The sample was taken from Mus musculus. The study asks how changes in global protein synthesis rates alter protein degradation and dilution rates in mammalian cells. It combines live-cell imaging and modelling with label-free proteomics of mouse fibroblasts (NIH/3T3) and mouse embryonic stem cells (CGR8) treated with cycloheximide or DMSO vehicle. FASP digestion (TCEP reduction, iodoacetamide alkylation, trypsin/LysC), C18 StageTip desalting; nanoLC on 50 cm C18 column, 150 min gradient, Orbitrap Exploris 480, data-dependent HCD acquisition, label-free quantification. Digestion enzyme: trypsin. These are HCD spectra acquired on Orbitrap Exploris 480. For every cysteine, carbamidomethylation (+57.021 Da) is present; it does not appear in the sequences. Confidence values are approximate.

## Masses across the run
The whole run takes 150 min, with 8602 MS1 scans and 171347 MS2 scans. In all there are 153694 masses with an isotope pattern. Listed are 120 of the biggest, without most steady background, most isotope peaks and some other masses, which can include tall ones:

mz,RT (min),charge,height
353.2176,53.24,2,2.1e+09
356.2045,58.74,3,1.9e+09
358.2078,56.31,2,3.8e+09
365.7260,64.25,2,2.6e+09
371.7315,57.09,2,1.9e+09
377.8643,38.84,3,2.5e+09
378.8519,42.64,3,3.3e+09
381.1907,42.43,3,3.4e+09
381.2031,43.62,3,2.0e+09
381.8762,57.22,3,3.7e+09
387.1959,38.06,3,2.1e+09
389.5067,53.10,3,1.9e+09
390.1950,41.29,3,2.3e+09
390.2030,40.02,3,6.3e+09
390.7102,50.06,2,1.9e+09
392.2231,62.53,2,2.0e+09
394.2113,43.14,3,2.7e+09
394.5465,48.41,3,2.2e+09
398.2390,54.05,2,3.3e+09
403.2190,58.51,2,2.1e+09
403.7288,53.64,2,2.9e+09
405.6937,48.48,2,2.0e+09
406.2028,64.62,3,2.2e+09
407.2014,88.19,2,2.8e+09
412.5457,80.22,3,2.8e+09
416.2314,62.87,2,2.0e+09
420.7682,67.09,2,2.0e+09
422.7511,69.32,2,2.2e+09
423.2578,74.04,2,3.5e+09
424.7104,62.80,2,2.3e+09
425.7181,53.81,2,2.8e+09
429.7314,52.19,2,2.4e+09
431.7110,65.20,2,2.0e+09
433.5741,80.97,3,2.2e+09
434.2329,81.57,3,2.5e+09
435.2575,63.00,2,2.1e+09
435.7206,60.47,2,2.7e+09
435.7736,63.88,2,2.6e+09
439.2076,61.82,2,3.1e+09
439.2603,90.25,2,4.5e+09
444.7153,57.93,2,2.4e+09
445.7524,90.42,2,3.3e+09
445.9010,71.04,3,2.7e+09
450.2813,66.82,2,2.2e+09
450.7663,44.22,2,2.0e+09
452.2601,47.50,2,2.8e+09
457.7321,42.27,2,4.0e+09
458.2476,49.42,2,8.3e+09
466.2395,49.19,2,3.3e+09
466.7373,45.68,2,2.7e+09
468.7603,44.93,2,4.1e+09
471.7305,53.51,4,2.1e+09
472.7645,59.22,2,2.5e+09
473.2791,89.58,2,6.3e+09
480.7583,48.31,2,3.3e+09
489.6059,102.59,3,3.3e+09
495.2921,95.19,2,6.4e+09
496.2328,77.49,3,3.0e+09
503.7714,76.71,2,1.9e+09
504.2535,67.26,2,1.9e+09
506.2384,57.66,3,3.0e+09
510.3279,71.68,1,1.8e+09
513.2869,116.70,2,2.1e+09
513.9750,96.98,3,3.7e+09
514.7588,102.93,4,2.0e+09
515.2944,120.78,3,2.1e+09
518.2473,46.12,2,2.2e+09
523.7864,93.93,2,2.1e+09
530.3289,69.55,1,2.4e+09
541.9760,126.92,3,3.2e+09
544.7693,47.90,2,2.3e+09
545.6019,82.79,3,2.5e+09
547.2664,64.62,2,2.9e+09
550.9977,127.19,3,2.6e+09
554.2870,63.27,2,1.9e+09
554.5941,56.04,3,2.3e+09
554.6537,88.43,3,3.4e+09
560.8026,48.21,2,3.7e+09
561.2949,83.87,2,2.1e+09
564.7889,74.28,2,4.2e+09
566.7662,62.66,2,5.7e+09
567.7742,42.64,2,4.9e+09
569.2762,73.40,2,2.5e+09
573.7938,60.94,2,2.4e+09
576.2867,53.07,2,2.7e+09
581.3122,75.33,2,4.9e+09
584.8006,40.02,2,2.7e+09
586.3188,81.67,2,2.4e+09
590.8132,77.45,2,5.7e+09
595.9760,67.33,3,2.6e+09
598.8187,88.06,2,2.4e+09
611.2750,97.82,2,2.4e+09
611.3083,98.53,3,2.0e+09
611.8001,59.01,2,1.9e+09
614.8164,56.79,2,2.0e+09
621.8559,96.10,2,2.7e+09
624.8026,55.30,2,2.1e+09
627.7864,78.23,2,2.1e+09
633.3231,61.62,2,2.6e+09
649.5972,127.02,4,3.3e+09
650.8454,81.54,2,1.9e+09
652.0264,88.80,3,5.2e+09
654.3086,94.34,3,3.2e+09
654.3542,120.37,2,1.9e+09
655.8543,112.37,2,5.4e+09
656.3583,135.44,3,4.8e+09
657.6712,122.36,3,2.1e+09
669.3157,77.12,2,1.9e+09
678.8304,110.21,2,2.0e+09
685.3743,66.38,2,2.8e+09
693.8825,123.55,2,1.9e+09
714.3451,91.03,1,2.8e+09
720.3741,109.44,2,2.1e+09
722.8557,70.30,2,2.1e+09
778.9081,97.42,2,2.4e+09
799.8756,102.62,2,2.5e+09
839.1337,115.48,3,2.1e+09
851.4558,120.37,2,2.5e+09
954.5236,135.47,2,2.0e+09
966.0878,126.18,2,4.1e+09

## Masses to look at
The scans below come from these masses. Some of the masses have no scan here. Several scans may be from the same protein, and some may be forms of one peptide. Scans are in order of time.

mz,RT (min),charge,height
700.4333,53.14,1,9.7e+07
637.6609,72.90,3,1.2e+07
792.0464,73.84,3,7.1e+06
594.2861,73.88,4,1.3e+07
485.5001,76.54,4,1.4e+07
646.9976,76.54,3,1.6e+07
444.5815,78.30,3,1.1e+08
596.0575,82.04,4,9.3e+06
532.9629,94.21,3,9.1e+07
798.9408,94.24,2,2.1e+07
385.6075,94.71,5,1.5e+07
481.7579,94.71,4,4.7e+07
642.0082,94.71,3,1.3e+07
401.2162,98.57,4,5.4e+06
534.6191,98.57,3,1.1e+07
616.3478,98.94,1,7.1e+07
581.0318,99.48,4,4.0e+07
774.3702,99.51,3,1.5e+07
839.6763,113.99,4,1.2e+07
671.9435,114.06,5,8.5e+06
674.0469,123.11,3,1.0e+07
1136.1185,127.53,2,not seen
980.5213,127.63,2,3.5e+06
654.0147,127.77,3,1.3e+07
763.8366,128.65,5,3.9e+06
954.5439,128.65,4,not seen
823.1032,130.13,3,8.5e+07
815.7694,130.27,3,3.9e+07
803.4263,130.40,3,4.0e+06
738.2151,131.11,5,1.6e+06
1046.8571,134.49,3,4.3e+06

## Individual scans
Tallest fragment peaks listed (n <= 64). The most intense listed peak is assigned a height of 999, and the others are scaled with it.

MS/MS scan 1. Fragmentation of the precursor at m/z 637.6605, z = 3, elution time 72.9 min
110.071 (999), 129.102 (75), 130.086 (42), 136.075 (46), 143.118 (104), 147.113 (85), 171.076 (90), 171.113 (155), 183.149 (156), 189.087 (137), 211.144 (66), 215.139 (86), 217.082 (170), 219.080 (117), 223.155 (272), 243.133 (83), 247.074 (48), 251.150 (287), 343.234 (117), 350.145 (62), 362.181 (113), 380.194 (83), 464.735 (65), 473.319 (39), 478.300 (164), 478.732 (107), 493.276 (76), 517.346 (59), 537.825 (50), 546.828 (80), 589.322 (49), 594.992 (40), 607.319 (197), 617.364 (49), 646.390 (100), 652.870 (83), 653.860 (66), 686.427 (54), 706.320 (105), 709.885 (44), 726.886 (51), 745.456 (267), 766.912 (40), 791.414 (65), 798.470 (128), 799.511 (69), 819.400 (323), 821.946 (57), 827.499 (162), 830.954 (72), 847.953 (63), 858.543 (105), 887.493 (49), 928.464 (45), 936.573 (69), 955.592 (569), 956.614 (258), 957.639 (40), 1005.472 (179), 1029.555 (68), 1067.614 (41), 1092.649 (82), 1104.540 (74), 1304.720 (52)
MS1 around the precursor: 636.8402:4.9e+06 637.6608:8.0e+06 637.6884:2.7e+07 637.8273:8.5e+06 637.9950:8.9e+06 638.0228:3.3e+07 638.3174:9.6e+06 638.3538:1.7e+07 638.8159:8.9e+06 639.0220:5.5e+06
Annotation: 147.113 y1 +K, 473.319 y4 +GLR, 686.427 y6 +NV, 799.511 y7 +L, 936.573 y8 +H, 1067.614 y9 +M, 726.886 y12++ +EQQ, 791.414 y13++ +E, 847.953 y14++ +L, 217.082 b2 +SE, 129.102 y1-H2O, 130.086 y1-NH3, 653.860 y11-NH3++, 189.087 a2, 110.071 H immonium
Interpretation: SELEEQQMHLNVGLRK (very strong)

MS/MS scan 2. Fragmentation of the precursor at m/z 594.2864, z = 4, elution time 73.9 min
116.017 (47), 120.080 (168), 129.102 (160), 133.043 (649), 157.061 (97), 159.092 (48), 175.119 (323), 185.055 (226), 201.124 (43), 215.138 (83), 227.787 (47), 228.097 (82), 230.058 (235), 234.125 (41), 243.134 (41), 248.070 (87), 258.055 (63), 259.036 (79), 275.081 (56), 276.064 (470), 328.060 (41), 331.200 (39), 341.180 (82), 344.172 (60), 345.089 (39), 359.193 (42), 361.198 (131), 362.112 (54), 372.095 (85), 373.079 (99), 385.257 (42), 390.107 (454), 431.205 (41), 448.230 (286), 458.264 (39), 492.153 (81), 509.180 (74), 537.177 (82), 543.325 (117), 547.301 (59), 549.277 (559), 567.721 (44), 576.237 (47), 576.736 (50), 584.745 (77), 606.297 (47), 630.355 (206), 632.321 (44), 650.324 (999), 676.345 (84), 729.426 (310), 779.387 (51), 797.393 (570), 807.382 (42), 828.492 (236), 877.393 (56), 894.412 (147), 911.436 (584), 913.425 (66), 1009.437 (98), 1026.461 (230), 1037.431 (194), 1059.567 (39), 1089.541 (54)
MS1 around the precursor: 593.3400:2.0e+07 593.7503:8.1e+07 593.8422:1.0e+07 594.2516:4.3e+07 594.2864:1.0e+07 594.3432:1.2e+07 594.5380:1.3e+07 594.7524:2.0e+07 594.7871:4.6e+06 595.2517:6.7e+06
Annotation: 175.119 y1 +R, 547.301 y4 +QMI, 676.345 y5 +E, 1089.541 y9, 243.134 b2 +LE, 215.138 a2
Interpretation: LEDDAKDNQQKANEVEQMIR (strong)
Another precursor seems to contribute: CDNFTTSWR (2+, m/z 593.75): 276.064 b2, 361.198 y2, 390.107 b3, 448.230 y3, 537.177 b4, 549.277 y4, 650.324 y5, 797.393 y6, 911.436 y7, 1026.461 y8

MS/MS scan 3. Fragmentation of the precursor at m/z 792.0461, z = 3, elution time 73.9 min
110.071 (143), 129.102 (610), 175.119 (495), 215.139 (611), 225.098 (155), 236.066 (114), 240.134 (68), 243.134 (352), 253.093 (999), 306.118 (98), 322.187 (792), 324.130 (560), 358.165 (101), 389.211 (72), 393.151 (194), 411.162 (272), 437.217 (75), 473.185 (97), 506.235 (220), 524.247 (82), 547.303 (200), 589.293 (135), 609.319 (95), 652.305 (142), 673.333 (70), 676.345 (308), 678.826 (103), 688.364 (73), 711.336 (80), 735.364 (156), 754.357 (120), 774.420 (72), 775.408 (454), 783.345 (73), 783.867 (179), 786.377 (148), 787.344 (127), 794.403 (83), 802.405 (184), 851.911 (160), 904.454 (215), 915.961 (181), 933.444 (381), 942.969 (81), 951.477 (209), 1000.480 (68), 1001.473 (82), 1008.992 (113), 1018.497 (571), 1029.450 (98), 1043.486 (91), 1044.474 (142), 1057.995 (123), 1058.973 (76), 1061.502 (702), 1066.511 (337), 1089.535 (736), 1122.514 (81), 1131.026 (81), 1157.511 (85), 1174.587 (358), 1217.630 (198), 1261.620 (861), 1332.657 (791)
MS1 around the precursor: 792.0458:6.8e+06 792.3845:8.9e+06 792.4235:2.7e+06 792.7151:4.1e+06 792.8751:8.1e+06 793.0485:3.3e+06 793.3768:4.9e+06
The same neutral mass as scan 2, at another charge and at about the same time. Recurring here: scan 2's b2, y1, y4, y5 and y9.
Annotation: 175.119 y1 +R, 547.303 y4 +QMI, 676.345 y5 +E, 775.408 y6 +V, 904.454 y7 +E, 1018.497 y8 +N, 1089.535 y9 +A, 1217.630 y10 +K, 609.319 y10++, 794.403 y13++ +NQQ, 851.911 y14++ +D, 915.961 y15++ +K, 951.477 y16++ +A, 1008.992 y17++ +D, 1066.511 y18++ +D, 711.336 y18+++, 1131.026 y19++ +E, 754.357 y19+++, 243.134 b2 +LE, 358.165 b3 +D, 473.185 b4 +D, 787.344 b7 +AKD, 1029.450 b9 +NQ, 1157.511 b10 +Q, 678.826 b12++ +KA, 1000.480 y8-H2O, 1001.473 y8-NH3, 942.969 y16-NH3++, 1057.995 y18-NH3++, 1122.514 y19-NH3++, 215.139 a2, 786.377 parent-NH3+++
Interpretation: LEDDAKDNQQKANEVEQMIR (very strong)
Another precursor seems to contribute: DHASIQMNVAEVDR (2+, m/z 792.87): 253.093 b2, 324.130 b3, 389.211 y3, 411.162 b4, 524.247 b5, 589.293 y5, 652.305 b6, 688.364 y6, 783.345 b7, 802.405 y7, 933.444 y8, 1061.502 y9, 1174.587 y10, 1261.620 y11, 1332.657 y12

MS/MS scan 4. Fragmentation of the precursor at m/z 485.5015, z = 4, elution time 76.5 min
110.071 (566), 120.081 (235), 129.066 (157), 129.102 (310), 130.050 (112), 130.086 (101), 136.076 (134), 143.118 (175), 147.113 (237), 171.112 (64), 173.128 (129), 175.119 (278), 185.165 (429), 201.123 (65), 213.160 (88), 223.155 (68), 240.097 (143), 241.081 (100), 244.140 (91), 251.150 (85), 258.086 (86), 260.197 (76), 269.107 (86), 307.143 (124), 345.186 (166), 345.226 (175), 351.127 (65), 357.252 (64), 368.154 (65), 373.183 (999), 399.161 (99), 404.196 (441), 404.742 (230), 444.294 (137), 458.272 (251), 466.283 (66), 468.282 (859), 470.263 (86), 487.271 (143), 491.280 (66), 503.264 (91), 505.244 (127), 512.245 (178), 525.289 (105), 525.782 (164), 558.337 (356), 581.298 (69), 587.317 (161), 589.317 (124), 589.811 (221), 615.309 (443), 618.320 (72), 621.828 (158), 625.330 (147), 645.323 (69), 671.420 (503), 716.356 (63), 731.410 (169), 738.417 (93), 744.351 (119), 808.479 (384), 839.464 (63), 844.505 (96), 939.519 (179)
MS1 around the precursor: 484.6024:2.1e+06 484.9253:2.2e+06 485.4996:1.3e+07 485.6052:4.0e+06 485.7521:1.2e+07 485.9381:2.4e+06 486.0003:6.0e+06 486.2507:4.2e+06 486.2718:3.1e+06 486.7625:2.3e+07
Annotation: 175.119 y1 +R, 345.226 y3 +GL, 444.294 y4 +V, 558.337 y5 +N, 671.420 y6 +L, 808.479 y7 +H, 404.742 y7++, 939.519 y8 +M, 470.263 y8++, 244.140 b2 +RS, 373.183 b3 +E, 615.309 b5 +LE, 744.351 b6 +E, 525.782 y9-NH3++, 589.811 y10-NH3++, 345.186 a3, 587.317 a5, 716.356 a6, 143.118 int(GL-CO), 171.112 int(GL), 223.155 int(HL-CO), 251.150 int(HL), 269.107 int(MH), 110.071 H immonium
Interpretation: RSELEEQQMHLNVGLR (very strong)

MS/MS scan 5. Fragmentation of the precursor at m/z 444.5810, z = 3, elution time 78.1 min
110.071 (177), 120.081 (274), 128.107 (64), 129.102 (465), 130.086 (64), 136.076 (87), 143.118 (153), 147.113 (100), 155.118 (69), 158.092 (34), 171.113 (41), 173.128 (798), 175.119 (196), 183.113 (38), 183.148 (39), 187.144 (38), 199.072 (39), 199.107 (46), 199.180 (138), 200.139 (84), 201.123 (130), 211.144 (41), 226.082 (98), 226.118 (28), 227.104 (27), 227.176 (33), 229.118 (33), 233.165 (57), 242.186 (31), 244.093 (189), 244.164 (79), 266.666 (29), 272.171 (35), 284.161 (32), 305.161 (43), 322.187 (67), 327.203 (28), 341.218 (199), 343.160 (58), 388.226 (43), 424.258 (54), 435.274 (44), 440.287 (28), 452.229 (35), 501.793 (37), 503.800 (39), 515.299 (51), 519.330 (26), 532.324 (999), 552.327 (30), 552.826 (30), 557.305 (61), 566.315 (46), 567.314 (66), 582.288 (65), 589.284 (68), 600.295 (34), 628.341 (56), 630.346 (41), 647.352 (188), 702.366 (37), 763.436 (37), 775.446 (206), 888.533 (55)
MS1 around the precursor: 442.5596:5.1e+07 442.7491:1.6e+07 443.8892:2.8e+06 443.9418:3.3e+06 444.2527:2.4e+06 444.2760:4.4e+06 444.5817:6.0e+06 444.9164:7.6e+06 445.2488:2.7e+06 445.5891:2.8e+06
Annotation: 175.119 y1 +R, 322.187 y2 +F, 435.274 y3 +L, 532.324 y4 +P, 266.666 y4++, 647.352 y5 +D, 775.446 y6 +K, 388.226 y6++, 888.533 y7 +I, 501.793 y8++ +N, 566.315 y9++ +E, 201.123 b2 +TV, 158.092 y1-NH3, 305.161 y2-NH3, 515.299 y4-NH3, 557.305 y9-H2O++, 183.113 b2-H2O, 173.128 a2, 183.148 int(PL-CO), 211.144 int(PL), 226.082 int(EN-H2O), 229.118 int(VE), 242.186 int(IK), 244.093 int(EN), 343.160 int(VEN), 120.081 F immonium
Interpretation: TVENIKDPLFR (very strong)

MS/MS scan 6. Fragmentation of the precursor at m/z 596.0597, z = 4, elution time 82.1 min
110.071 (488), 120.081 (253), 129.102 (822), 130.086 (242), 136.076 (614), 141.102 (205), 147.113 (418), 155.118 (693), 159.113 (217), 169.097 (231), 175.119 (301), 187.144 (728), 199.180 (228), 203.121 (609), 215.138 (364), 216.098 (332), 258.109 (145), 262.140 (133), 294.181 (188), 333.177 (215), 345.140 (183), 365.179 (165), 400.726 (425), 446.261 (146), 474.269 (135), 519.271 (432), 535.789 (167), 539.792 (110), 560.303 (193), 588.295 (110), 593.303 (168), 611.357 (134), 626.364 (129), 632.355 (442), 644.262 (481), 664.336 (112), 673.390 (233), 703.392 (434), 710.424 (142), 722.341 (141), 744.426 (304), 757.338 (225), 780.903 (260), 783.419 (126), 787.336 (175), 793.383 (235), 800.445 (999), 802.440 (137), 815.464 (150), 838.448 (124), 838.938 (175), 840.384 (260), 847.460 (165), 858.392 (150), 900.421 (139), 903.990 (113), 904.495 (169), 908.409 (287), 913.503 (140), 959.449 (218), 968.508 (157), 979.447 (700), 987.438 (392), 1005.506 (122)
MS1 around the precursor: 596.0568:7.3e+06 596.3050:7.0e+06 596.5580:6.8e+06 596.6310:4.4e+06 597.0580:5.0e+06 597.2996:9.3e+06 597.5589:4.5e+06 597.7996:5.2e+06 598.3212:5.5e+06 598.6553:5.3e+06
Annotation: 147.113 y1 +K, 262.140 y2 +D, 333.177 y3 +A, 446.261 y4 +I, 802.440 y7 +QEV, 783.419 y13++, 847.460 y14++ +Q, 903.990 y15++ +I, 968.508 y16++ +E, 129.102 y1-H2O, 130.086 y1-NH3, 838.448 y14-H2O++, 838.938 y14-NH3++, 203.121 a2, 110.071 H immonium, 904.495 y15++ isotope
Interpretation: VMSQEIQEQLHKQQEVIADK (strong)
Another precursor seems to contribute: AGDREDITEPAICALR (3+, m/z 596.30): 175.119 y1, 519.271 y4, 632.355 y5, 644.262 b6, 703.392 y6, 800.445 y7, 858.392 b8, 987.438 b9

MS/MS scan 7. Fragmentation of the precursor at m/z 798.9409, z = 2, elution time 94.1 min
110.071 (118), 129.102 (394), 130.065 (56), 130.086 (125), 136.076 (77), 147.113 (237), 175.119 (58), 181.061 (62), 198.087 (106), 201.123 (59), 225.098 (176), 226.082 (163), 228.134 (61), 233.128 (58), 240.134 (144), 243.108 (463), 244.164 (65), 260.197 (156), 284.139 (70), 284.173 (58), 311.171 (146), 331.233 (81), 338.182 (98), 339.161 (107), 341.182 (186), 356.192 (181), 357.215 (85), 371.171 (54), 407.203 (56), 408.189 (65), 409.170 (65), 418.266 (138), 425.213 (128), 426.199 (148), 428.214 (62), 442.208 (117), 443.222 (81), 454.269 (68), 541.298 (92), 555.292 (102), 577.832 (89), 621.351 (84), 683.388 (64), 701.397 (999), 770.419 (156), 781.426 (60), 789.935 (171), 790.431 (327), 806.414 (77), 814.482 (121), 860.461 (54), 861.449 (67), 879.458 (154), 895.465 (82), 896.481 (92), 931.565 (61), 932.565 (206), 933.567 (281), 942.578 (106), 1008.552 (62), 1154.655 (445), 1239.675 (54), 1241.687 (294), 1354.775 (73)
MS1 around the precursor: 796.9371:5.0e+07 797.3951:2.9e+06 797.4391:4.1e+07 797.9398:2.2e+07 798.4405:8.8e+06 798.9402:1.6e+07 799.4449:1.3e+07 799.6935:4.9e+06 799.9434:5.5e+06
Annotation: 147.113 y1 +K, 260.197 y2 +L, 331.233 y3 +A, 418.266 y4 +S, 701.397 y6 +PW, 814.482 y7 +I, 942.578 y8 +K, 1154.655 y10 +PD, 577.832 y10++, 1241.687 y11 +S, 621.351 y11++, 1354.775 y12 +I, 243.108 b2 +QN, 356.192 b3 +I, 443.222 b4 +S, 896.481 b8, 129.102 y1-H2O, 130.086 y1-NH3, 683.388 y6-H2O, 225.098 b2-H2O, 226.082 b2-NH3, 338.182 b3-H2O, 425.213 b4-H2O, 426.199 b4-NH3, 879.458 b8-NH3, 789.935 parent-H2O++, 790.431 parent-NH3++, 201.123 int(IS), 228.134 int(NI), 284.139 int(PW), 341.182 int(PDK), 357.215 int(DKI), 371.171 int(PWS), 428.214 int(SPDK), 442.208 int(PWSA), 454.269 int(PDKI), 555.292 int(PWSAL)
Interpretation: QNISPDKIPWSALK (very strong)

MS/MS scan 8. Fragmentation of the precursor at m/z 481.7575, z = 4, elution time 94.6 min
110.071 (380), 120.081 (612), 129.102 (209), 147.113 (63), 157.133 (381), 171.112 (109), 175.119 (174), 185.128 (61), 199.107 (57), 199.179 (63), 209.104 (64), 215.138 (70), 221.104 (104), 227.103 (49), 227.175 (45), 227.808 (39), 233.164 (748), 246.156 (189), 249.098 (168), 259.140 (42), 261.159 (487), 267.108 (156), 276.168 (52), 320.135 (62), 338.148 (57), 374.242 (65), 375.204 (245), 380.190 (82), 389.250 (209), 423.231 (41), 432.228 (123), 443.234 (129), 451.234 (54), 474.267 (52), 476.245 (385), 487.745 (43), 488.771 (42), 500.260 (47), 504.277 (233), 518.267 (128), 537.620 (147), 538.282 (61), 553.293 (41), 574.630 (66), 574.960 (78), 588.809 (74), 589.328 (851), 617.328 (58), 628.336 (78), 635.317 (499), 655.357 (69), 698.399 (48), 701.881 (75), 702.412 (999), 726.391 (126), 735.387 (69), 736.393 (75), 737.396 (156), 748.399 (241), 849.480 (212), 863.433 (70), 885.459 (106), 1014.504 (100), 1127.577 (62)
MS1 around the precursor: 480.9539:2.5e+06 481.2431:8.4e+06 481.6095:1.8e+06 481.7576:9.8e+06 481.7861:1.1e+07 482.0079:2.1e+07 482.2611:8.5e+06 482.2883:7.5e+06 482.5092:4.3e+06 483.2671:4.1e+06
Annotation: 175.119 y1 +R, 276.168 y2 +T, 389.250 y3 +L, 504.277 y4 +D, 635.317 y5 +M, 748.399 y6 +I, 885.459 y7 +H, 443.234 y7++, 1014.504 y8 +E, 1127.577 y9 +L, 701.881 y11++ +FK, 737.396 y12++ +A, 537.620 y13+++ +H, 185.128 b2 +AL, 451.234 b4 +EH, 588.809 b10++, 259.140 y2-NH3, 157.133 a2, 320.135 int(EHA-H2O), 338.148 int(EHA), 380.190 int(LEH), 110.071 H immonium, 120.081 F immonium
Interpretation: ALEHAFKLEHIMDLTR (very strong)

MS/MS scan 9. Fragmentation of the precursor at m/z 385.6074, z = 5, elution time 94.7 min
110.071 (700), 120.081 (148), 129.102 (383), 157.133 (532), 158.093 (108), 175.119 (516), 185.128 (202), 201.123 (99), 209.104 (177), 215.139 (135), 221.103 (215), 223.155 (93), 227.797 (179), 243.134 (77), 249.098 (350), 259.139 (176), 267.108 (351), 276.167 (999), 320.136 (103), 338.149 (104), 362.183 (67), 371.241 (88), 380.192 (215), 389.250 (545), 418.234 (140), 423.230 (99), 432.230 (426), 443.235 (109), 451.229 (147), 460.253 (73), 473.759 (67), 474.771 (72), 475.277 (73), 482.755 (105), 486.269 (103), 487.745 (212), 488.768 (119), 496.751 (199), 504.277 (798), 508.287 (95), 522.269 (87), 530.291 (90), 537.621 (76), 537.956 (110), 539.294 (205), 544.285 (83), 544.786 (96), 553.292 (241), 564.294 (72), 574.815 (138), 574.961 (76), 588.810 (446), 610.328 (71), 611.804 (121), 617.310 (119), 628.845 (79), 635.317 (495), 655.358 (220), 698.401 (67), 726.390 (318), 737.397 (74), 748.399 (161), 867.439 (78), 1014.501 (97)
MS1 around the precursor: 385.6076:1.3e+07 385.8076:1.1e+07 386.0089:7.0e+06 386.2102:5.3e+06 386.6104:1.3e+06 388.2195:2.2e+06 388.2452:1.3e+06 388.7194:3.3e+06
The same neutral mass as scan 8, in a different charge state and at about the same time. Recurring here: scan 8's y3, y4, y5, y6, y7++, y8, y12++ and y13+++.
Annotation: 175.119 y1 +R, 276.167 y2 +T, 389.250 y3 +L, 504.277 y4 +D, 635.317 y5 +M, 748.399 y6 +I, 443.235 y7++ +H, 1014.501 y8 +E, 564.294 y9++ +L, 737.397 y12++ +AFK, 537.621 y13+++ +H, 185.128 b2 +AL, 451.229 b4 +EH, 522.269 b5 +A, 588.810 b10++, 158.093 y1-NH3, 259.139 y2-NH3, 371.241 y3-H2O, 486.269 y4-H2O, 617.310 y5-H2O, 157.133 a2, 209.104 int(HA), 215.139 int(LT), 243.134 int(LE), 249.098 int(EH-H2O), 267.108 int(EH), 362.183 int(LEH-H2O), 380.192 int(LEH), 508.287 int(KLEH), 110.071 H immonium, 120.081 F immonium, 537.956 y13+++ isotope
Interpretation: ALEHAFKLEHIMDLTR (very strong)

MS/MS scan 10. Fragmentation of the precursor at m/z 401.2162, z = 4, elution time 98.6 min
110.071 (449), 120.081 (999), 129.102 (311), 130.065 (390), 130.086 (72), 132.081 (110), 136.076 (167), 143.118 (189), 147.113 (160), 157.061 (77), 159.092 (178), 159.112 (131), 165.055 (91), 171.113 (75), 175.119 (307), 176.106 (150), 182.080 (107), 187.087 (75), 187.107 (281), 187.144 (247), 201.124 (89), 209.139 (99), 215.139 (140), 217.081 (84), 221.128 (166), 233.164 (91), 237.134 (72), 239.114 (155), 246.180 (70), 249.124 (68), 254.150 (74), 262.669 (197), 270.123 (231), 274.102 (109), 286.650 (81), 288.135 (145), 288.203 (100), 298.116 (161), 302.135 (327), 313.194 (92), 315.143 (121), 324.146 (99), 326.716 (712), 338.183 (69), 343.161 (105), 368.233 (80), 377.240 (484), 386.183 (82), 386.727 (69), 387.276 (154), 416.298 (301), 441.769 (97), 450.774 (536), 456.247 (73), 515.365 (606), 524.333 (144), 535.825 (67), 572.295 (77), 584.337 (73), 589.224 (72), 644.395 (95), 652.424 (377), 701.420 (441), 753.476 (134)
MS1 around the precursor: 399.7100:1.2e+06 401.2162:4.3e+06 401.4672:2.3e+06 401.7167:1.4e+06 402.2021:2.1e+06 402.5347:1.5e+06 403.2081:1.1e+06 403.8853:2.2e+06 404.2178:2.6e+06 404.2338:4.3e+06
Annotation: 147.113 y1 +K, 416.298 y3 +LR, 515.365 y4 +V, 652.424 y5 +H, 326.716 y5++, 753.476 y6 +T, 377.240 y6++, 450.774 y7++ +F, 535.825 y9++ +GL, 589.224 b5, 129.102 y1-H2O, 130.086 y1-NH3, 368.233 y6-H2O++, 441.769 y7-H2O++, 584.337 y10-H2O++, 298.116 b2-H2O, 288.135 a2, 143.118 int(GL-CO), 171.113 int(GL), 209.139 int(HV-CO), 217.081 int(TD), 221.128 int(FT-CO), 237.134 int(HV), 239.114 int(TH), 249.124 int(FT), 274.102 int(TDG), 338.183 int(THV), 386.183 int(FTH), 110.071 H immonium, 120.081 F immonium, 159.092 W immonium
Interpretation: EWTDGLFTHVLRK (very strong)

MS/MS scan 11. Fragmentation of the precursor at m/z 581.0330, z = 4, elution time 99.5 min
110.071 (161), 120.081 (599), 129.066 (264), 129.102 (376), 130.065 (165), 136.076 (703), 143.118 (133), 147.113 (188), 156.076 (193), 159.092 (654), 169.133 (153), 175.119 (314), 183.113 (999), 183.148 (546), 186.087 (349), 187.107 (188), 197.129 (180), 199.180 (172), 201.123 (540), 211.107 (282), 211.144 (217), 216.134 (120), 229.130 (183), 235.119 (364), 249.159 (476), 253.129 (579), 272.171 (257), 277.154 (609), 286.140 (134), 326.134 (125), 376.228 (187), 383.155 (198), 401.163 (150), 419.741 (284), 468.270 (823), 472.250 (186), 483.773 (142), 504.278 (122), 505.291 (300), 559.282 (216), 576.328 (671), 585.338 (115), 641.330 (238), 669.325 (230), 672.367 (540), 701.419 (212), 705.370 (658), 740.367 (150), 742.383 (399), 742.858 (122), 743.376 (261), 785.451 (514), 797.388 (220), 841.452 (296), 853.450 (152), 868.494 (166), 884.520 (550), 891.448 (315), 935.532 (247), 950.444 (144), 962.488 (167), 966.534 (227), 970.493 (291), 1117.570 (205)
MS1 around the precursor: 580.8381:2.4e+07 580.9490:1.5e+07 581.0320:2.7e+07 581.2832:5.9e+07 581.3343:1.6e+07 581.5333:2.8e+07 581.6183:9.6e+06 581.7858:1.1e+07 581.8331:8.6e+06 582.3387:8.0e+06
Annotation: 175.119 y1 +R, 505.291 y4 +AMK, 576.328 y5 +A, 705.370 y6 +E, 891.448 y7 +W, 962.488 y8 +A, 797.388 y14++, 401.163 b4, 211.107 b2-H2O, 326.134 b3-H2O, 383.155 b4-H2O, 201.123 a2, 286.140 int(DGL), 159.092 W immonium
Interpretation: EVDGLDVSKEGTEAWEAAMKR (strong)
Another precursor seems to contribute: IYVISLAEPR (2+, m/z 580.84): 272.171 y2, 277.154 b2, 472.250 y4, 585.338 y5, 672.367 y6, 785.451 y7, 884.520 y8

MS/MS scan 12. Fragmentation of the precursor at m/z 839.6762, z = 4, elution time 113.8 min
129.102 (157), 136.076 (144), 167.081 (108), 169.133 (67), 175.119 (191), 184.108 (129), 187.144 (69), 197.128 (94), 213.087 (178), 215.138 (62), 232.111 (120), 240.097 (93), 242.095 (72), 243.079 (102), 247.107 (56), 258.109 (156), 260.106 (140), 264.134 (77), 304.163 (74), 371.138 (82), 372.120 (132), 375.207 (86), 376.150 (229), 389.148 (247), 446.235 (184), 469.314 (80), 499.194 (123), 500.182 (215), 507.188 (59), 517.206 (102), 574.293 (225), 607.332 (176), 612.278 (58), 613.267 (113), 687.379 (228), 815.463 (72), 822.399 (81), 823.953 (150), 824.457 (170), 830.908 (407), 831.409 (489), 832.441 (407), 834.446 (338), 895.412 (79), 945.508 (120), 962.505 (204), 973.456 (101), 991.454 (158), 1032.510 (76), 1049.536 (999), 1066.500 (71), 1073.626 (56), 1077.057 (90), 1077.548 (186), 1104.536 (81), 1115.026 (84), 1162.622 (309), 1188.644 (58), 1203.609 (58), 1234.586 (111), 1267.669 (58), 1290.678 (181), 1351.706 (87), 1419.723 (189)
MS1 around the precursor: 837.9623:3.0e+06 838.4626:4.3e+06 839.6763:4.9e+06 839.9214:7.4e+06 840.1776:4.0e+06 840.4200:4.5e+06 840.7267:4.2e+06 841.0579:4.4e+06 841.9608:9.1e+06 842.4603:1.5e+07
Annotation: 175.119 y1 +R, 607.332 y5, 832.441 y7 +PQ, 1073.626 y9 +KL, 1188.644 y10 +D, 1351.706 y11 +Y, 823.953 y14++ +PVV, 1077.057 y18++, 991.454 b8, 1104.536 b9 +I, 1203.609 b10 +V, 962.505 y16-NH3++, 973.456 b8-H2O, 895.412 b15-NH3++, 376.150 int(PDY), 507.188 int(PDYM), 136.076 Y immonium, 824.457 y14++ isotope
Interpretation: MDLEKPNYIVPDYMPVVYDKLPQPPTHR (strong)
Another precursor seems to contribute: QMEQISQFLQAAER (2+, m/z 839.91): 260.106 b2, 304.163 y2, 389.148 b3, 446.235 y4, 517.206 b4, 574.293 y5, 687.379 y6, 834.446 y7, 1049.536 y9, 1162.622 y10, 1290.678 y11, 1419.723 y12

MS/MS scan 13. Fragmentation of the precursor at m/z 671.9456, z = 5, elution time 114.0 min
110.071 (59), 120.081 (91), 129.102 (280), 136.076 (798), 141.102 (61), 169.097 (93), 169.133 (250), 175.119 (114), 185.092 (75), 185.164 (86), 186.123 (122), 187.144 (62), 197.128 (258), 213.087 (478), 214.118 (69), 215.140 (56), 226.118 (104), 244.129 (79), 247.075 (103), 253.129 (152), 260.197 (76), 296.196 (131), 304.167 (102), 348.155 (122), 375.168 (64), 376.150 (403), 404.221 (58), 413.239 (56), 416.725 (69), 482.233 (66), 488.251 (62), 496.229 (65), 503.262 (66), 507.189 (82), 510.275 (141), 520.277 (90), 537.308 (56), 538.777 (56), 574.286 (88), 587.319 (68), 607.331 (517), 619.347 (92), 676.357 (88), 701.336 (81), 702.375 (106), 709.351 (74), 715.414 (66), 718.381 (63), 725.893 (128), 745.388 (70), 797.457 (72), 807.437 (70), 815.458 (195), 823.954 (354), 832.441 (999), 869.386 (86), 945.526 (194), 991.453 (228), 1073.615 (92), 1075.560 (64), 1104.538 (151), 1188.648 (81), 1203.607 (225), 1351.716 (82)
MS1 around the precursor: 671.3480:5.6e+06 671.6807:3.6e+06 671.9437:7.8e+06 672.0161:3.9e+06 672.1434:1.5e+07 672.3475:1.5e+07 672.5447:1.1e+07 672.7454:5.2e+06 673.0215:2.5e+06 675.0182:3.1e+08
The same neutral mass as scan 12, in a different charge state and at about the same time. Shared peaks include scan 12's b10, y1, y5, y7, y9, y10, y11 and y14++.
Annotation: 175.119 y1 +R, 510.275 y4 +PTH, 607.331 y5 +P, 304.167 y5++, 832.441 y7 +PQ, 416.725 y7++, 945.526 y8 +L, 1073.615 y9 +K, 537.308 y9++, 1188.648 y10 +D, 1351.716 y11 +Y, 676.357 y11++, 725.893 y12++ +V, 823.954 y14++ +PV, 1075.560 y27+++, 247.075 b2 +MD, 991.453 b8, 496.229 b8++, 1104.538 b9 +I, 1203.607 b10 +V, 169.133 int(VP-CO), 185.092 int(PD-CO), 197.128 int(VP), 213.087 int(PD), 226.118 int(PQ), 244.129 int(DK), 296.196 int(PVV), 375.168 int(PNY), 376.150 int(PDY), 488.251 int(PNYI), 503.262 int(KPNY), 507.189 int(PDYM), 520.277 int(YDKL), 574.286 int(PVVYD), 587.319 int(PNYIV), 110.071 H immonium, 136.076 Y immonium
Interpretation: MDLEKPNYIVPDYMPVVYDKLPQPPTHR (very strong)

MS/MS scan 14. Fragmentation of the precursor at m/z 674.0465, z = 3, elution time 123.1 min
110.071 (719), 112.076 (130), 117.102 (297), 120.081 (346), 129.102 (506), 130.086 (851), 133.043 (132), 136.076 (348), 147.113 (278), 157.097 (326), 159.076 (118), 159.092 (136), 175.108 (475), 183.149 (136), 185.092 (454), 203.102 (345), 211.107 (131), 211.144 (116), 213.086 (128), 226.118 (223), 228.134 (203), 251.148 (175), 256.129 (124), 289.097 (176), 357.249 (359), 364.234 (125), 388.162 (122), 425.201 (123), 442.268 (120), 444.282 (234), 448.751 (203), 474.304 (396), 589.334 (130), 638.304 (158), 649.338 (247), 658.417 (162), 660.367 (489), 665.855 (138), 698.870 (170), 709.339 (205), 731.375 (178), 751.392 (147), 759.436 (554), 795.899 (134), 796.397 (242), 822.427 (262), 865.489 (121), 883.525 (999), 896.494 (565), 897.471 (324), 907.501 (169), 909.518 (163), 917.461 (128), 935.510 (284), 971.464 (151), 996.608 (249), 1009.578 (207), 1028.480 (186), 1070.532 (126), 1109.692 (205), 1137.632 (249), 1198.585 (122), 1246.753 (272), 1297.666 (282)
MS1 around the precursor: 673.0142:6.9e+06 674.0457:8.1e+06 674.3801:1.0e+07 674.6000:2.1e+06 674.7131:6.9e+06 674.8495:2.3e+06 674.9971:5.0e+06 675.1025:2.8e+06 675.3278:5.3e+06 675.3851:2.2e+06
Annotation: 147.113 y1 +K, 357.249 y3 +PL, 444.282 y4 +S, 658.417 y6 +TL, 883.525 y8 +PQ, 442.268 y8++, 996.608 y9 +I, 1109.692 y10 +L, 1246.753 y11 +H, 909.518 y16++, 203.102 b2 +TT, 129.102 y1-H2O, 130.086 y1-NH3, 865.489 y15-NH3++, 185.092 b2-H2O, 256.129 b3-H2O, 175.108 a2, 364.234 int(LHL), 388.162 int(SNW), 110.071 H immonium, 159.092 W immonium
Interpretation: TTASNWLHLIPQTLSPLK (very strong)

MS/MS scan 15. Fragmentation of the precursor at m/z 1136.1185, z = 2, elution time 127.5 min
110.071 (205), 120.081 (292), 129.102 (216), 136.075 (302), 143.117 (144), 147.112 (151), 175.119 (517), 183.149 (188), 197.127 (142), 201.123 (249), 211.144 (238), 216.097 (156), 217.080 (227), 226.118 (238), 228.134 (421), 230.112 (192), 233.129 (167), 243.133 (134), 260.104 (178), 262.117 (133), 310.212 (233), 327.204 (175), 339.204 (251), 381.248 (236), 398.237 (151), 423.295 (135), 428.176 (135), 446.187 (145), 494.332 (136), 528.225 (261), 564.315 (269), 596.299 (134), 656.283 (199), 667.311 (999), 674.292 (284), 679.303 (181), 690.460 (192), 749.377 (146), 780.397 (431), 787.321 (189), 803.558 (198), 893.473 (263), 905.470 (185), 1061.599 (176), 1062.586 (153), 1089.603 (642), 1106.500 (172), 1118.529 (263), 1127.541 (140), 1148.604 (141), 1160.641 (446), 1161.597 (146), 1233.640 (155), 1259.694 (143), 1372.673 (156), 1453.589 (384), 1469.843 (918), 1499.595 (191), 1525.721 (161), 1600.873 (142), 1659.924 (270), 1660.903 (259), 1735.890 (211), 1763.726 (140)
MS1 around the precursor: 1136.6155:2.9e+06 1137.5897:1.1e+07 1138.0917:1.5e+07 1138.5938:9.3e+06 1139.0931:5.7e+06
Annotation: 147.112 y1 +K, 749.377 y6, 905.470 y8 +GV, 228.134 b2 +VQ, 327.204 b3 +V, 398.237 b4 +A, 129.102 y1-H2O
Interpretation: VQVALEELQDLKGVWSELSK (strong)

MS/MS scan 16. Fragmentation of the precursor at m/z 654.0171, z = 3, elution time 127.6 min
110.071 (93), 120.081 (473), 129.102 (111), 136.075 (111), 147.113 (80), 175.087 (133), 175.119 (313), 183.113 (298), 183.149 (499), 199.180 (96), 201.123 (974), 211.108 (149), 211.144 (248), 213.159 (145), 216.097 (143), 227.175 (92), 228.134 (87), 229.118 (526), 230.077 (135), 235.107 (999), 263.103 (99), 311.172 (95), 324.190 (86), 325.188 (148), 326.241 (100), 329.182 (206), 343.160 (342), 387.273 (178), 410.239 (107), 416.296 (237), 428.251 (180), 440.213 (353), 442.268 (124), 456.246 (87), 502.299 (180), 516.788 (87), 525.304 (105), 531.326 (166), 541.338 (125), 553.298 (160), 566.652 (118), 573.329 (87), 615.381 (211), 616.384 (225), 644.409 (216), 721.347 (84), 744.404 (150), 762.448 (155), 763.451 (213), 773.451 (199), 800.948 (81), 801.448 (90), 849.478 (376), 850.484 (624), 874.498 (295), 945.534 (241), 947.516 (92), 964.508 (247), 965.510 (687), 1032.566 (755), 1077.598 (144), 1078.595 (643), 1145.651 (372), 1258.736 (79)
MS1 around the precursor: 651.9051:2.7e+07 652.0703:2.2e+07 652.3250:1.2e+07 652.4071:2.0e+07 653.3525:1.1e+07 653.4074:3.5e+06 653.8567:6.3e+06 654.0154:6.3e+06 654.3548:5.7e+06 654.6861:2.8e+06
Annotation: 175.119 y1 +R, 416.296 y3 +KI, 531.326 y4 +D, 644.409 y5 +L, 773.451 y6 +E, 874.498 y7 +T, 945.534 y8 +A, 1032.566 y9 +S, 516.788 y9++, 1145.651 y10 +L, 573.329 y10++, 1258.736 y11 +L, 744.404 y13++ +ND, 800.948 y14++ +L, 849.478 y15++ +P, 566.652 y15+++, 263.103 b2 +DF, 235.107 a2, 325.188 int(PLN), 343.160 int(LND), 440.213 int(PLND), 456.246 int(LNDL), 553.298 int(PLNDL), 120.081 F immonium, 801.448 y14++ isotope
Interpretation: DFPLNDLLSATELDKIR (very strong)
Another precursor seems to contribute: EVLDSFLDLVR (2+, m/z 653.35): 229.118 b2, 387.273 y3, 502.299 y4, 615.381 y5, 762.448 y6, 964.508 y8, 1077.598 y9

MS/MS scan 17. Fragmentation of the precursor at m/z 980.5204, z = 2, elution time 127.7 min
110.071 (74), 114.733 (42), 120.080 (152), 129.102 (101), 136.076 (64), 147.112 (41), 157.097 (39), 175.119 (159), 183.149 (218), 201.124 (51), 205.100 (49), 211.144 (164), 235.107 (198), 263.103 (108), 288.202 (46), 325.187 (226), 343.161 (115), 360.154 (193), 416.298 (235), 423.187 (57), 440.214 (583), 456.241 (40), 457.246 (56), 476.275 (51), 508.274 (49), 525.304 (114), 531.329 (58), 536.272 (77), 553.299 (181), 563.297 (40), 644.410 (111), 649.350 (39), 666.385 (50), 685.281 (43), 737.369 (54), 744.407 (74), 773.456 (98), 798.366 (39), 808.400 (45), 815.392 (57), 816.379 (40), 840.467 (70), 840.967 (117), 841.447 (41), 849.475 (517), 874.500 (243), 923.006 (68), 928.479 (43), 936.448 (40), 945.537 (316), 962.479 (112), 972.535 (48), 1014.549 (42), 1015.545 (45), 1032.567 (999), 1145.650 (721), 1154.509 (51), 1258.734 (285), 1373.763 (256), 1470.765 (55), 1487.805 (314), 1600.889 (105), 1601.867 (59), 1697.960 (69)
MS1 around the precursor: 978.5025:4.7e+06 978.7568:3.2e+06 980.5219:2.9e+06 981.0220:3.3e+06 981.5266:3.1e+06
Same neutral mass as scan 16, at another charge and at about the same time. Shared peaks include that scan's y6, y7, y8, y9, y10, y11, y13++ and y15++.
Annotation: 175.119 y1 +R, 288.202 y2 +I, 416.298 y3 +K, 531.329 y4 +D, 644.410 y5 +L, 773.456 y6 +E, 874.500 y7 +T, 945.537 y8 +A, 1032.567 y9 +S, 1145.650 y10 +L, 1258.734 y11 +L, 1373.763 y12 +D, 1487.805 y13 +N, 744.407 y13++, 1600.889 y14 +L, 849.475 y15++ +P, 923.006 y16++ +F, 263.103 b2 +DF, 360.154 b3 +P, 815.392 b7, 928.479 b8 +L, 1014.549 y9-H2O, 1015.545 y9-NH3, 508.274 y9-NH3++, 1470.765 y13-NH3, 840.467 y15-H2O++, 840.967 y15-NH3++, 685.281 b6-NH3, 798.366 b7-NH3, 235.107 a2, 183.149 int(PL-CO), 201.124 int(LS), 211.144 int(PL), 325.187 int(PLN), 343.161 int(LND), 440.214 int(PLND), 456.241 int(LNDL), 553.299 int(PLNDL), 666.385 int(PLNDLL), 120.080 F immonium
Interpretation: DFPLNDLLSATELDKIR (very strong)

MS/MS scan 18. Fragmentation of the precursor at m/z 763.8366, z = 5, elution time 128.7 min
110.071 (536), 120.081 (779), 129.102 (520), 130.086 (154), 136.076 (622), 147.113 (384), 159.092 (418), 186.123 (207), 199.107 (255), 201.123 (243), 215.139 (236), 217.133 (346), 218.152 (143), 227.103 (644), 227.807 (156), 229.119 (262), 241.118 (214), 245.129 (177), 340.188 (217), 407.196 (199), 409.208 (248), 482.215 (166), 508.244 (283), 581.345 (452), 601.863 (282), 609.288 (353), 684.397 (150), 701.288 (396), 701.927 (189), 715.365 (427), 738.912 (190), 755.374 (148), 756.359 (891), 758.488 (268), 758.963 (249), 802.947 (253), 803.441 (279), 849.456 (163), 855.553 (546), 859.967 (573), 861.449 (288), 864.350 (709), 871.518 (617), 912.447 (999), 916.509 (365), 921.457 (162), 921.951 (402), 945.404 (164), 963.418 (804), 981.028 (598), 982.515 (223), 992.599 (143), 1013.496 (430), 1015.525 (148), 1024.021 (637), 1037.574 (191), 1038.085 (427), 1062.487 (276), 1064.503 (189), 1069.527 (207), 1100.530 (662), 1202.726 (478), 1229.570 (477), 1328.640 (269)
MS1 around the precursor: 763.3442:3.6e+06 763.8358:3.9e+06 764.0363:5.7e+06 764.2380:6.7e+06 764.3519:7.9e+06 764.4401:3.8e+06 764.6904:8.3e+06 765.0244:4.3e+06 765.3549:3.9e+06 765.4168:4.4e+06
Annotation: 147.113 y1 +K, 218.152 y2 +A, 758.488 y7, 992.599 y9 +HP, 1202.726 y11 +PI, 601.863 y11++, 701.927 y13++ +SL, 871.518 y16++ +PEI, 581.345 y16+++, 684.397 b6, 738.912 b13++, 802.947 b14++ +Q, 859.967 b15++ +N, 916.509 b16++ +I, 981.028 b17++ +E, 1037.574 b18++ +I, 129.102 y1-H2O, 130.086 y1-NH3, 201.123 y2-NH3, 340.188 int(EIP), 110.071 H immonium, 803.441 b14++ isotope
Interpretation: KIAELEMGLLHLQQNIEIPEISLPIHPIITNVAK (strong)
Another precursor seems to contribute: WGEAGAEYVVESTGVFTTMEK (3+, m/z 764.35): 407.196 y3, 508.244 y4, 609.288 y5, 701.288 b7, 756.359 y6, 864.350 b8, 912.447 y8, 963.418 b9, 1013.496 y9, 1062.487 b10, 1100.530 y10, 1229.570 y11, 1328.640 y12

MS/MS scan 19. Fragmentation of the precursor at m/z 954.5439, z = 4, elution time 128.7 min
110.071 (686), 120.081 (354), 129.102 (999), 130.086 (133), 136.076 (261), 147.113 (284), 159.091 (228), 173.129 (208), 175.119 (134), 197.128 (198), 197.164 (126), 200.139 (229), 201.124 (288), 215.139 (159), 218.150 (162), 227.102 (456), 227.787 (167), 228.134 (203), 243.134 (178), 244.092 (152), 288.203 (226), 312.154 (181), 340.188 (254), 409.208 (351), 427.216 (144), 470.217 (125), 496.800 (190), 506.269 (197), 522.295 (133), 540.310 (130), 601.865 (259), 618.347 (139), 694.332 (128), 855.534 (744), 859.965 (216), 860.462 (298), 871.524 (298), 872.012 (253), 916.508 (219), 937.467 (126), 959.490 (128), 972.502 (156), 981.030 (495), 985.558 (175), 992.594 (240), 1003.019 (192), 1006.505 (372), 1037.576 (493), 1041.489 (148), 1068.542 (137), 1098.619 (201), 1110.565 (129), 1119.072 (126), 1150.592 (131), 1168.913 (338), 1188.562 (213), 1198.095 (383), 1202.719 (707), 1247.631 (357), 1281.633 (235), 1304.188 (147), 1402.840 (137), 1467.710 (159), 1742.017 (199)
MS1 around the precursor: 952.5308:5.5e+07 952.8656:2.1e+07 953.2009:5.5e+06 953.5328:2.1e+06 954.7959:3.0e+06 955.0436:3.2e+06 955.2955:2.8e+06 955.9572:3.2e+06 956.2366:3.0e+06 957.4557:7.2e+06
Same neutral mass as scan 18, at another charge and at about the same time. Recurring here: scan 18's b17++, b18++, y1, y2, y9, y11, y11++ and y16++.
Annotation: 147.113 y1 +K, 218.150 y2 +A, 855.534 y8, 992.594 y9 +H, 496.800 y9++, 1202.719 y11 +PI, 601.865 y11++, 1402.840 y13 +SL, 1742.017 y16 +PEI, 871.524 y16++, 1098.619 b10, 618.347 b11++ +H, 859.965 b15++, 916.508 b16++ +I, 981.030 b17++ +E, 1037.576 b18++ +I, 129.102 y1-H2O, 130.086 y1-NH3, 200.139 y2-H2O, 201.124 y2-NH3, 972.502 b17-NH3++, 340.188 int(EIP), 427.216 int(PEIS), 110.071 H immonium, 860.462 b15++ isotope
Interpretation: KIAELEMGLLHLQQNIEIPEISLPIHPIITNVAK (strong)

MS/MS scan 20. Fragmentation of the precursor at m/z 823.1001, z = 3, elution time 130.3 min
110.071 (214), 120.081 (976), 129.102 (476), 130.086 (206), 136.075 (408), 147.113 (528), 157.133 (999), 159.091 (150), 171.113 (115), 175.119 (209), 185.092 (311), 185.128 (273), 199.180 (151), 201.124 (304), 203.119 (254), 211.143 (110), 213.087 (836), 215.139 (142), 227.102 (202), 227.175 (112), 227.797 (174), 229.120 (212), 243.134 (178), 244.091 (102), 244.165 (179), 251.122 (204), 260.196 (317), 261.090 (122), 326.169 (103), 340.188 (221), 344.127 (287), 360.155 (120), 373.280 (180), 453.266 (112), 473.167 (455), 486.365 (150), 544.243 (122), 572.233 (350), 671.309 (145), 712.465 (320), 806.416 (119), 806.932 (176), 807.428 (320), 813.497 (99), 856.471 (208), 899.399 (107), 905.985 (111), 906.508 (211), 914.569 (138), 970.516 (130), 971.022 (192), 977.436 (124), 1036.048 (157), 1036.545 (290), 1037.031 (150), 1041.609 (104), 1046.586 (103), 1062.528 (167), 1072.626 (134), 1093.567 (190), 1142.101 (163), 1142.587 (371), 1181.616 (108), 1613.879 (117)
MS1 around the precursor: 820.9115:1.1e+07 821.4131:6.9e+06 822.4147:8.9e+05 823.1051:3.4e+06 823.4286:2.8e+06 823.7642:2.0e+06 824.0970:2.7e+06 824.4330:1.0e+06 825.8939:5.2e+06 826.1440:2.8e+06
Annotation: -
Interpretation: no confident match

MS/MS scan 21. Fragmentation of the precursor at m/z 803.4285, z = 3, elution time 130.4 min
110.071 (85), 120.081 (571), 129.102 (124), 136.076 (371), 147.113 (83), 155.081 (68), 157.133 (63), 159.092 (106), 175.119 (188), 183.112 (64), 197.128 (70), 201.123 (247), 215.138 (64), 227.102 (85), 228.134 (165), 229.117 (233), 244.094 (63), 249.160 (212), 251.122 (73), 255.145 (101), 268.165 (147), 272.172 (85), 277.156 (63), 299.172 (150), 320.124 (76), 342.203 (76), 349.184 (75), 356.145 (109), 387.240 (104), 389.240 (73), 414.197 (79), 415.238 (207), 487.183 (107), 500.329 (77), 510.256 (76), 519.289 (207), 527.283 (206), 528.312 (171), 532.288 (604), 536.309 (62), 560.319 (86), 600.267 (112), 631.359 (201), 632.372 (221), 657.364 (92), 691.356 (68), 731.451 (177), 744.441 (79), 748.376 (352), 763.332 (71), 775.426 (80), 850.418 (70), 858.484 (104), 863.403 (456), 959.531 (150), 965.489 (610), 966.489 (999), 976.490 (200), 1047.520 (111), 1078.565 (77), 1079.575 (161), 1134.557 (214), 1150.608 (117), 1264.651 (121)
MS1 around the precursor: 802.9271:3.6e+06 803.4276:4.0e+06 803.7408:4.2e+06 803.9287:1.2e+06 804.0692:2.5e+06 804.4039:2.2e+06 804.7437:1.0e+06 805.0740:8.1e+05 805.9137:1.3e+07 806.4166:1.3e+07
Annotation: 175.119 y1 +R, 349.184 y3 +SS, 519.289 y5 +GI, 632.372 y6 +L, 731.451 y7 +V, 251.122 a2, 120.081 F immonium
Interpretation: MFAGVSSIILNEDNSVVLGISSR (weak)
Another precursor seems to contribute: IYPEEMIQTGISAIDGMNSIAR (3+, m/z 803.73): 277.156 b2, 560.319 y5, 691.356 y6, 748.376 y7, 763.332 b6, 863.403 y8, 976.490 y9, 1047.520 y10, 1134.557 y11

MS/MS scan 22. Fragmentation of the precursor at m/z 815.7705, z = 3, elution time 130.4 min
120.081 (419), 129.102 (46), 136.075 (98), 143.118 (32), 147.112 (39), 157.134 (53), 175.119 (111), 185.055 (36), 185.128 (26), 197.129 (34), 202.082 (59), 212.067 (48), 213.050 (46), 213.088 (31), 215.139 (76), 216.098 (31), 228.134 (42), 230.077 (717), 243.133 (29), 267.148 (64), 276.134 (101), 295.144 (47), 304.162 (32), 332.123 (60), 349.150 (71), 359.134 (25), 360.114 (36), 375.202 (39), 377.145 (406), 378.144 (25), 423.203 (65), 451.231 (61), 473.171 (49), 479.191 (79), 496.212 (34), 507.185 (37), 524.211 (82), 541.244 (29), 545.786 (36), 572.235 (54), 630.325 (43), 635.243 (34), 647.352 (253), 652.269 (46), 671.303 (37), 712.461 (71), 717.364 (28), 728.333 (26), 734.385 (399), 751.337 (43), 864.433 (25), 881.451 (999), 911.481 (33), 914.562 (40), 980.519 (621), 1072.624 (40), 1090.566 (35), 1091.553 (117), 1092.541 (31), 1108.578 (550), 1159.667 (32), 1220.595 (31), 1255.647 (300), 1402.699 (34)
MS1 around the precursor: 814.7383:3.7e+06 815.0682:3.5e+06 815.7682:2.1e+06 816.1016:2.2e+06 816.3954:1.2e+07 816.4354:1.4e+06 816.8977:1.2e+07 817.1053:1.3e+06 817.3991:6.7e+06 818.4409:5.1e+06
Annotation: 147.112 y1 +K, 712.461 y6, 914.562 y8 +TT, 1072.624 y10 +SA, 1159.667 y11 +S, 185.128 b2 +AL, 129.102 y1-H2O, 157.134 a2, 120.081 F immonium
Interpretation: ALPDMEVVGLNFSSATTPELLLK (strong)
Another precursor seems to contribute: DNFFQVFSPVFER (2+, m/z 816.40): 175.119 y1, 230.077 b2, 304.162 y2, 377.145 b3, 451.231 y3, 524.211 b4, 647.352 y5, 652.269 b5, 734.385 y6, 751.337 b6, 881.451 y7, 980.519 y8, 1108.578 y9, 1255.647 y10

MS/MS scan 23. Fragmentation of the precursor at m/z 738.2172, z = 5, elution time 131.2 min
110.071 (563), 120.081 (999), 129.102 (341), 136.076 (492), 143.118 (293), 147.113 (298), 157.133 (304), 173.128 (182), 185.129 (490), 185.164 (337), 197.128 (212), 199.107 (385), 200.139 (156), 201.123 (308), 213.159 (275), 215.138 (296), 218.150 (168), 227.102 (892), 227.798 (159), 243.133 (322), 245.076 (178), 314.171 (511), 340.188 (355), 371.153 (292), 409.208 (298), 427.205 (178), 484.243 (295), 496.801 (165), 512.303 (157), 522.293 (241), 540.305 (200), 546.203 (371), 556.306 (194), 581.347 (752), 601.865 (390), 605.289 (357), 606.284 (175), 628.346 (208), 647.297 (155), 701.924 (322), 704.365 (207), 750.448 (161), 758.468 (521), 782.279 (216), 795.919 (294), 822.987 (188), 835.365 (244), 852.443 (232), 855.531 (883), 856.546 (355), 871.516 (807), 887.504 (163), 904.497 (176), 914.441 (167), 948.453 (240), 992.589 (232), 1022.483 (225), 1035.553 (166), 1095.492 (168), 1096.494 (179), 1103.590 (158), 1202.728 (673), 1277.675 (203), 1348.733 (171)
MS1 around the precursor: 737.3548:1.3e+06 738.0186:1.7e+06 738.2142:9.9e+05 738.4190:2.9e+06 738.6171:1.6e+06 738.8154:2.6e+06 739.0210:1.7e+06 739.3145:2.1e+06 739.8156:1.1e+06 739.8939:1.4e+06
Compared with scan 19, this peptide measures about 128.10 Da lighter. Shared peaks include that scan's y1, y2, y8, y9, y9++, y11, y11++ and y16++. Moved by the same mass, divided by the ion's charge: that scan's b15++ to 795.919 (b14++ here).
Annotation: 147.113 y1 +K, 218.150 y2 +A, 855.531 y8, 992.589 y9 +H, 496.801 y9++, 1202.728 y11 +PI, 601.865 y11++, 701.924 y13++ +SL, 822.987 y15++ +EI, 871.516 y16++ +P, 581.347 y16+++, 185.129 b2 +IA, 314.171 b3 +E, 1348.733 b12, 795.919 b14++ +QN, 129.102 y1-H2O, 200.139 y2-H2O, 201.123 y2-NH3, 157.133 a2, 197.128 int(IT-H2O), 199.107 int(PE-CO), 215.138 int(IT), 227.102 int(PE), 243.133 int(EL), 340.188 int(EIP), 540.305 int(PEISL), 110.071 H immonium
Interpretation: IAELEMGLLHLQQNIEIPEISLPIHPIITNVAK (strong)

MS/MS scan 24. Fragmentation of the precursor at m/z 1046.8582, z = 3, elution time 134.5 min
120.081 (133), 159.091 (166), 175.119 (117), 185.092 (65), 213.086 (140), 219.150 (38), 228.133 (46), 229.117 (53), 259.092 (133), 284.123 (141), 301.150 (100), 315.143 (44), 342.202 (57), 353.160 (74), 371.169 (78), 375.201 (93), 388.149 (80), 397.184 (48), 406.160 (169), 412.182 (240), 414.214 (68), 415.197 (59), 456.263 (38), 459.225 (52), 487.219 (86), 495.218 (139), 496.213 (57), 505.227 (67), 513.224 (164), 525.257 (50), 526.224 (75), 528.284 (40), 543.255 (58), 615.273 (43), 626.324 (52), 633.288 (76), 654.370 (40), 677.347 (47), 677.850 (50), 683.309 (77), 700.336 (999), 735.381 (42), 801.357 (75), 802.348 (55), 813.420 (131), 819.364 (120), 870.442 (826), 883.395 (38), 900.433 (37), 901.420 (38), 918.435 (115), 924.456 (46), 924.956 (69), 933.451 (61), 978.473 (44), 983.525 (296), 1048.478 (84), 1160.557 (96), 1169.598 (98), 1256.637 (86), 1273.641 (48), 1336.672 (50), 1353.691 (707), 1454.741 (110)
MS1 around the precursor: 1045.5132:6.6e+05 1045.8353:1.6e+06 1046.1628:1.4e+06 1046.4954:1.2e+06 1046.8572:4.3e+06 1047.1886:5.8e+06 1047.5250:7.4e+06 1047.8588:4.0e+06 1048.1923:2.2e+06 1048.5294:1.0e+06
Annotation: 175.119 y1 +R, 375.201 y3 +AE, 700.336 y6 +PNN, 813.420 y7 +L, 870.442 y8 +G, 983.525 y9 +L, 1169.598 y10 +W, 1256.637 y11 +S, 1353.691 y12 +P, 677.347 y12++, 1454.741 y13 +T, 933.451 y17++, 259.092 b2 +EE, 406.160 b3 +F, 505.227 b4 +V, 633.288 b5 +Q, 819.364 b6 +W, 918.435 b7 +V, 1160.557 b9 +EL, 1273.641 b10 +L, 683.309 y6-NH3, 1336.672 y12-NH3, 924.456 y17-H2O++, 388.149 b3-H2O, 487.219 b4-H2O, 615.273 b5-H2O, 801.357 b6-H2O, 802.348 b6-NH3, 185.092 int(PS), 213.086 int(PD), 228.133 int(VQ), 229.117 int(VE), 284.123 int(PDA), 301.150 int(AQT), 315.143 int(QW), 342.202 int(VEL), 353.160 int(PSW-H2O), 371.169 int(PSW), 397.184 int(PNNA), 412.182 int(PDAQ), 414.214 int(VQW), 415.197 int(WVE), 526.224 int(PNNAE), 528.284 int(WVEL), 543.255 int(QWVE), 120.081 F immonium, 159.091 W immonium, 677.850 y12++ isotope, 924.956 y17-H2O++ isotope
Interpretation: EEFVQWVELLPDAQTPSWLGLPNNAER (very strong)

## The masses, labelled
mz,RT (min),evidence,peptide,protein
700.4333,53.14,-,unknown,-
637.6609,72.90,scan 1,SELEEQQMHLNVGLRK,Dync1h1
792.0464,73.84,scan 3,LEDDAKDNQQKANEVEQMIR,Dync1h1
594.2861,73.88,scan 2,LEDDAKDNQQKANEVEQMIR,Dync1h1
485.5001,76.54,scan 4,RSELEEQQMHLNVGLR,Dync1h1
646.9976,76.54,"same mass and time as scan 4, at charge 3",RSELEEQQMHLNVGLR,Dync1h1
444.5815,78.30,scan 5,TVENIKDPLFR,Dync1h1
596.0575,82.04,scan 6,VMSQEIQEQLHKQQEVIADK,Dync1h1
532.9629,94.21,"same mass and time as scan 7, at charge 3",QNISPDKIPWSALK,Dync1h1
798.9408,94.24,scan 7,QNISPDKIPWSALK,Dync1h1
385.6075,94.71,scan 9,ALEHAFKLEHIMDLTR,Dync1h1
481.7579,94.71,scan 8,ALEHAFKLEHIMDLTR,Dync1h1
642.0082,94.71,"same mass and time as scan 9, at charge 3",ALEHAFKLEHIMDLTR,Dync1h1
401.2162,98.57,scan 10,EWTDGLFTHVLRK,Dync1h1
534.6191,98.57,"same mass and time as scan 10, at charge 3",EWTDGLFTHVLRK,Dync1h1
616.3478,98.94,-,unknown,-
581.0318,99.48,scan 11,EVDGLDVSKEGTEAWEAAMKR,Dync1h1
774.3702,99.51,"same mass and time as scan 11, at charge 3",EVDGLDVSKEGTEAWEAAMKR,Dync1h1
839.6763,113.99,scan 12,MDLEKPNYIVPDYMPVVYDKLPQPPTHR,Dync1h1
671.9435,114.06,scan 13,MDLEKPNYIVPDYMPVVYDKLPQPPTHR,Dync1h1
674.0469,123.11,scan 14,TTASNWLHLIPQTLSPLK,Dync1h1
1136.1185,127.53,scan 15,VQVALEELQDLKGVWSELSK,Dync1h1
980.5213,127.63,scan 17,DFPLNDLLSATELDKIR,Dync1h1
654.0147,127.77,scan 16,DFPLNDLLSATELDKIR,Dync1h1
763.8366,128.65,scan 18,KIAELEMGLLHLQQNIEIPEISLPIHPIITNVAK,Dync1h1
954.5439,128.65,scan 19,KIAELEMGLLHLQQNIEIPEISLPIHPIITNVAK,Dync1h1
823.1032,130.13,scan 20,unknown,-
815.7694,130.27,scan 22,ALPDMEVVGLNFSSATTPELLLK,Dync1h1
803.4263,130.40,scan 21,MFAGVSSIILNEDNSVVLGISSR (uncertain),"Dync1h1, if the peptide is right"
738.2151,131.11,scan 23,IAELEMGLLHLQQNIEIPEISLPIHPIITNVAK,Dync1h1
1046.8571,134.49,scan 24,EEFVQWVELLPDAQTPSWLGLPNNAER,Dync1h1

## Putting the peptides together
- Scans 1, 2, 3, 4, 5, 6, 7, 8, 9, 10, 11, 12, 13, 14, 15, 16, 17, 18, 19, 22, 23 and 24: 17 peptides of Cytoplasmic dynein 1 heavy chain 1 (Dync1h1, Q9JHU4). These scans cover residues 183-216, 336-352, 530-550, 1317-1336, 2272-2284, 2434-2449, 2609-2631, 3111-3138, 3189-3205, 3253-3272, 3417-3436, 4229-4242, 4301-4327, 4380-4397 and 4399-4409 of its 4644 residues. Scan 21 may belong here too.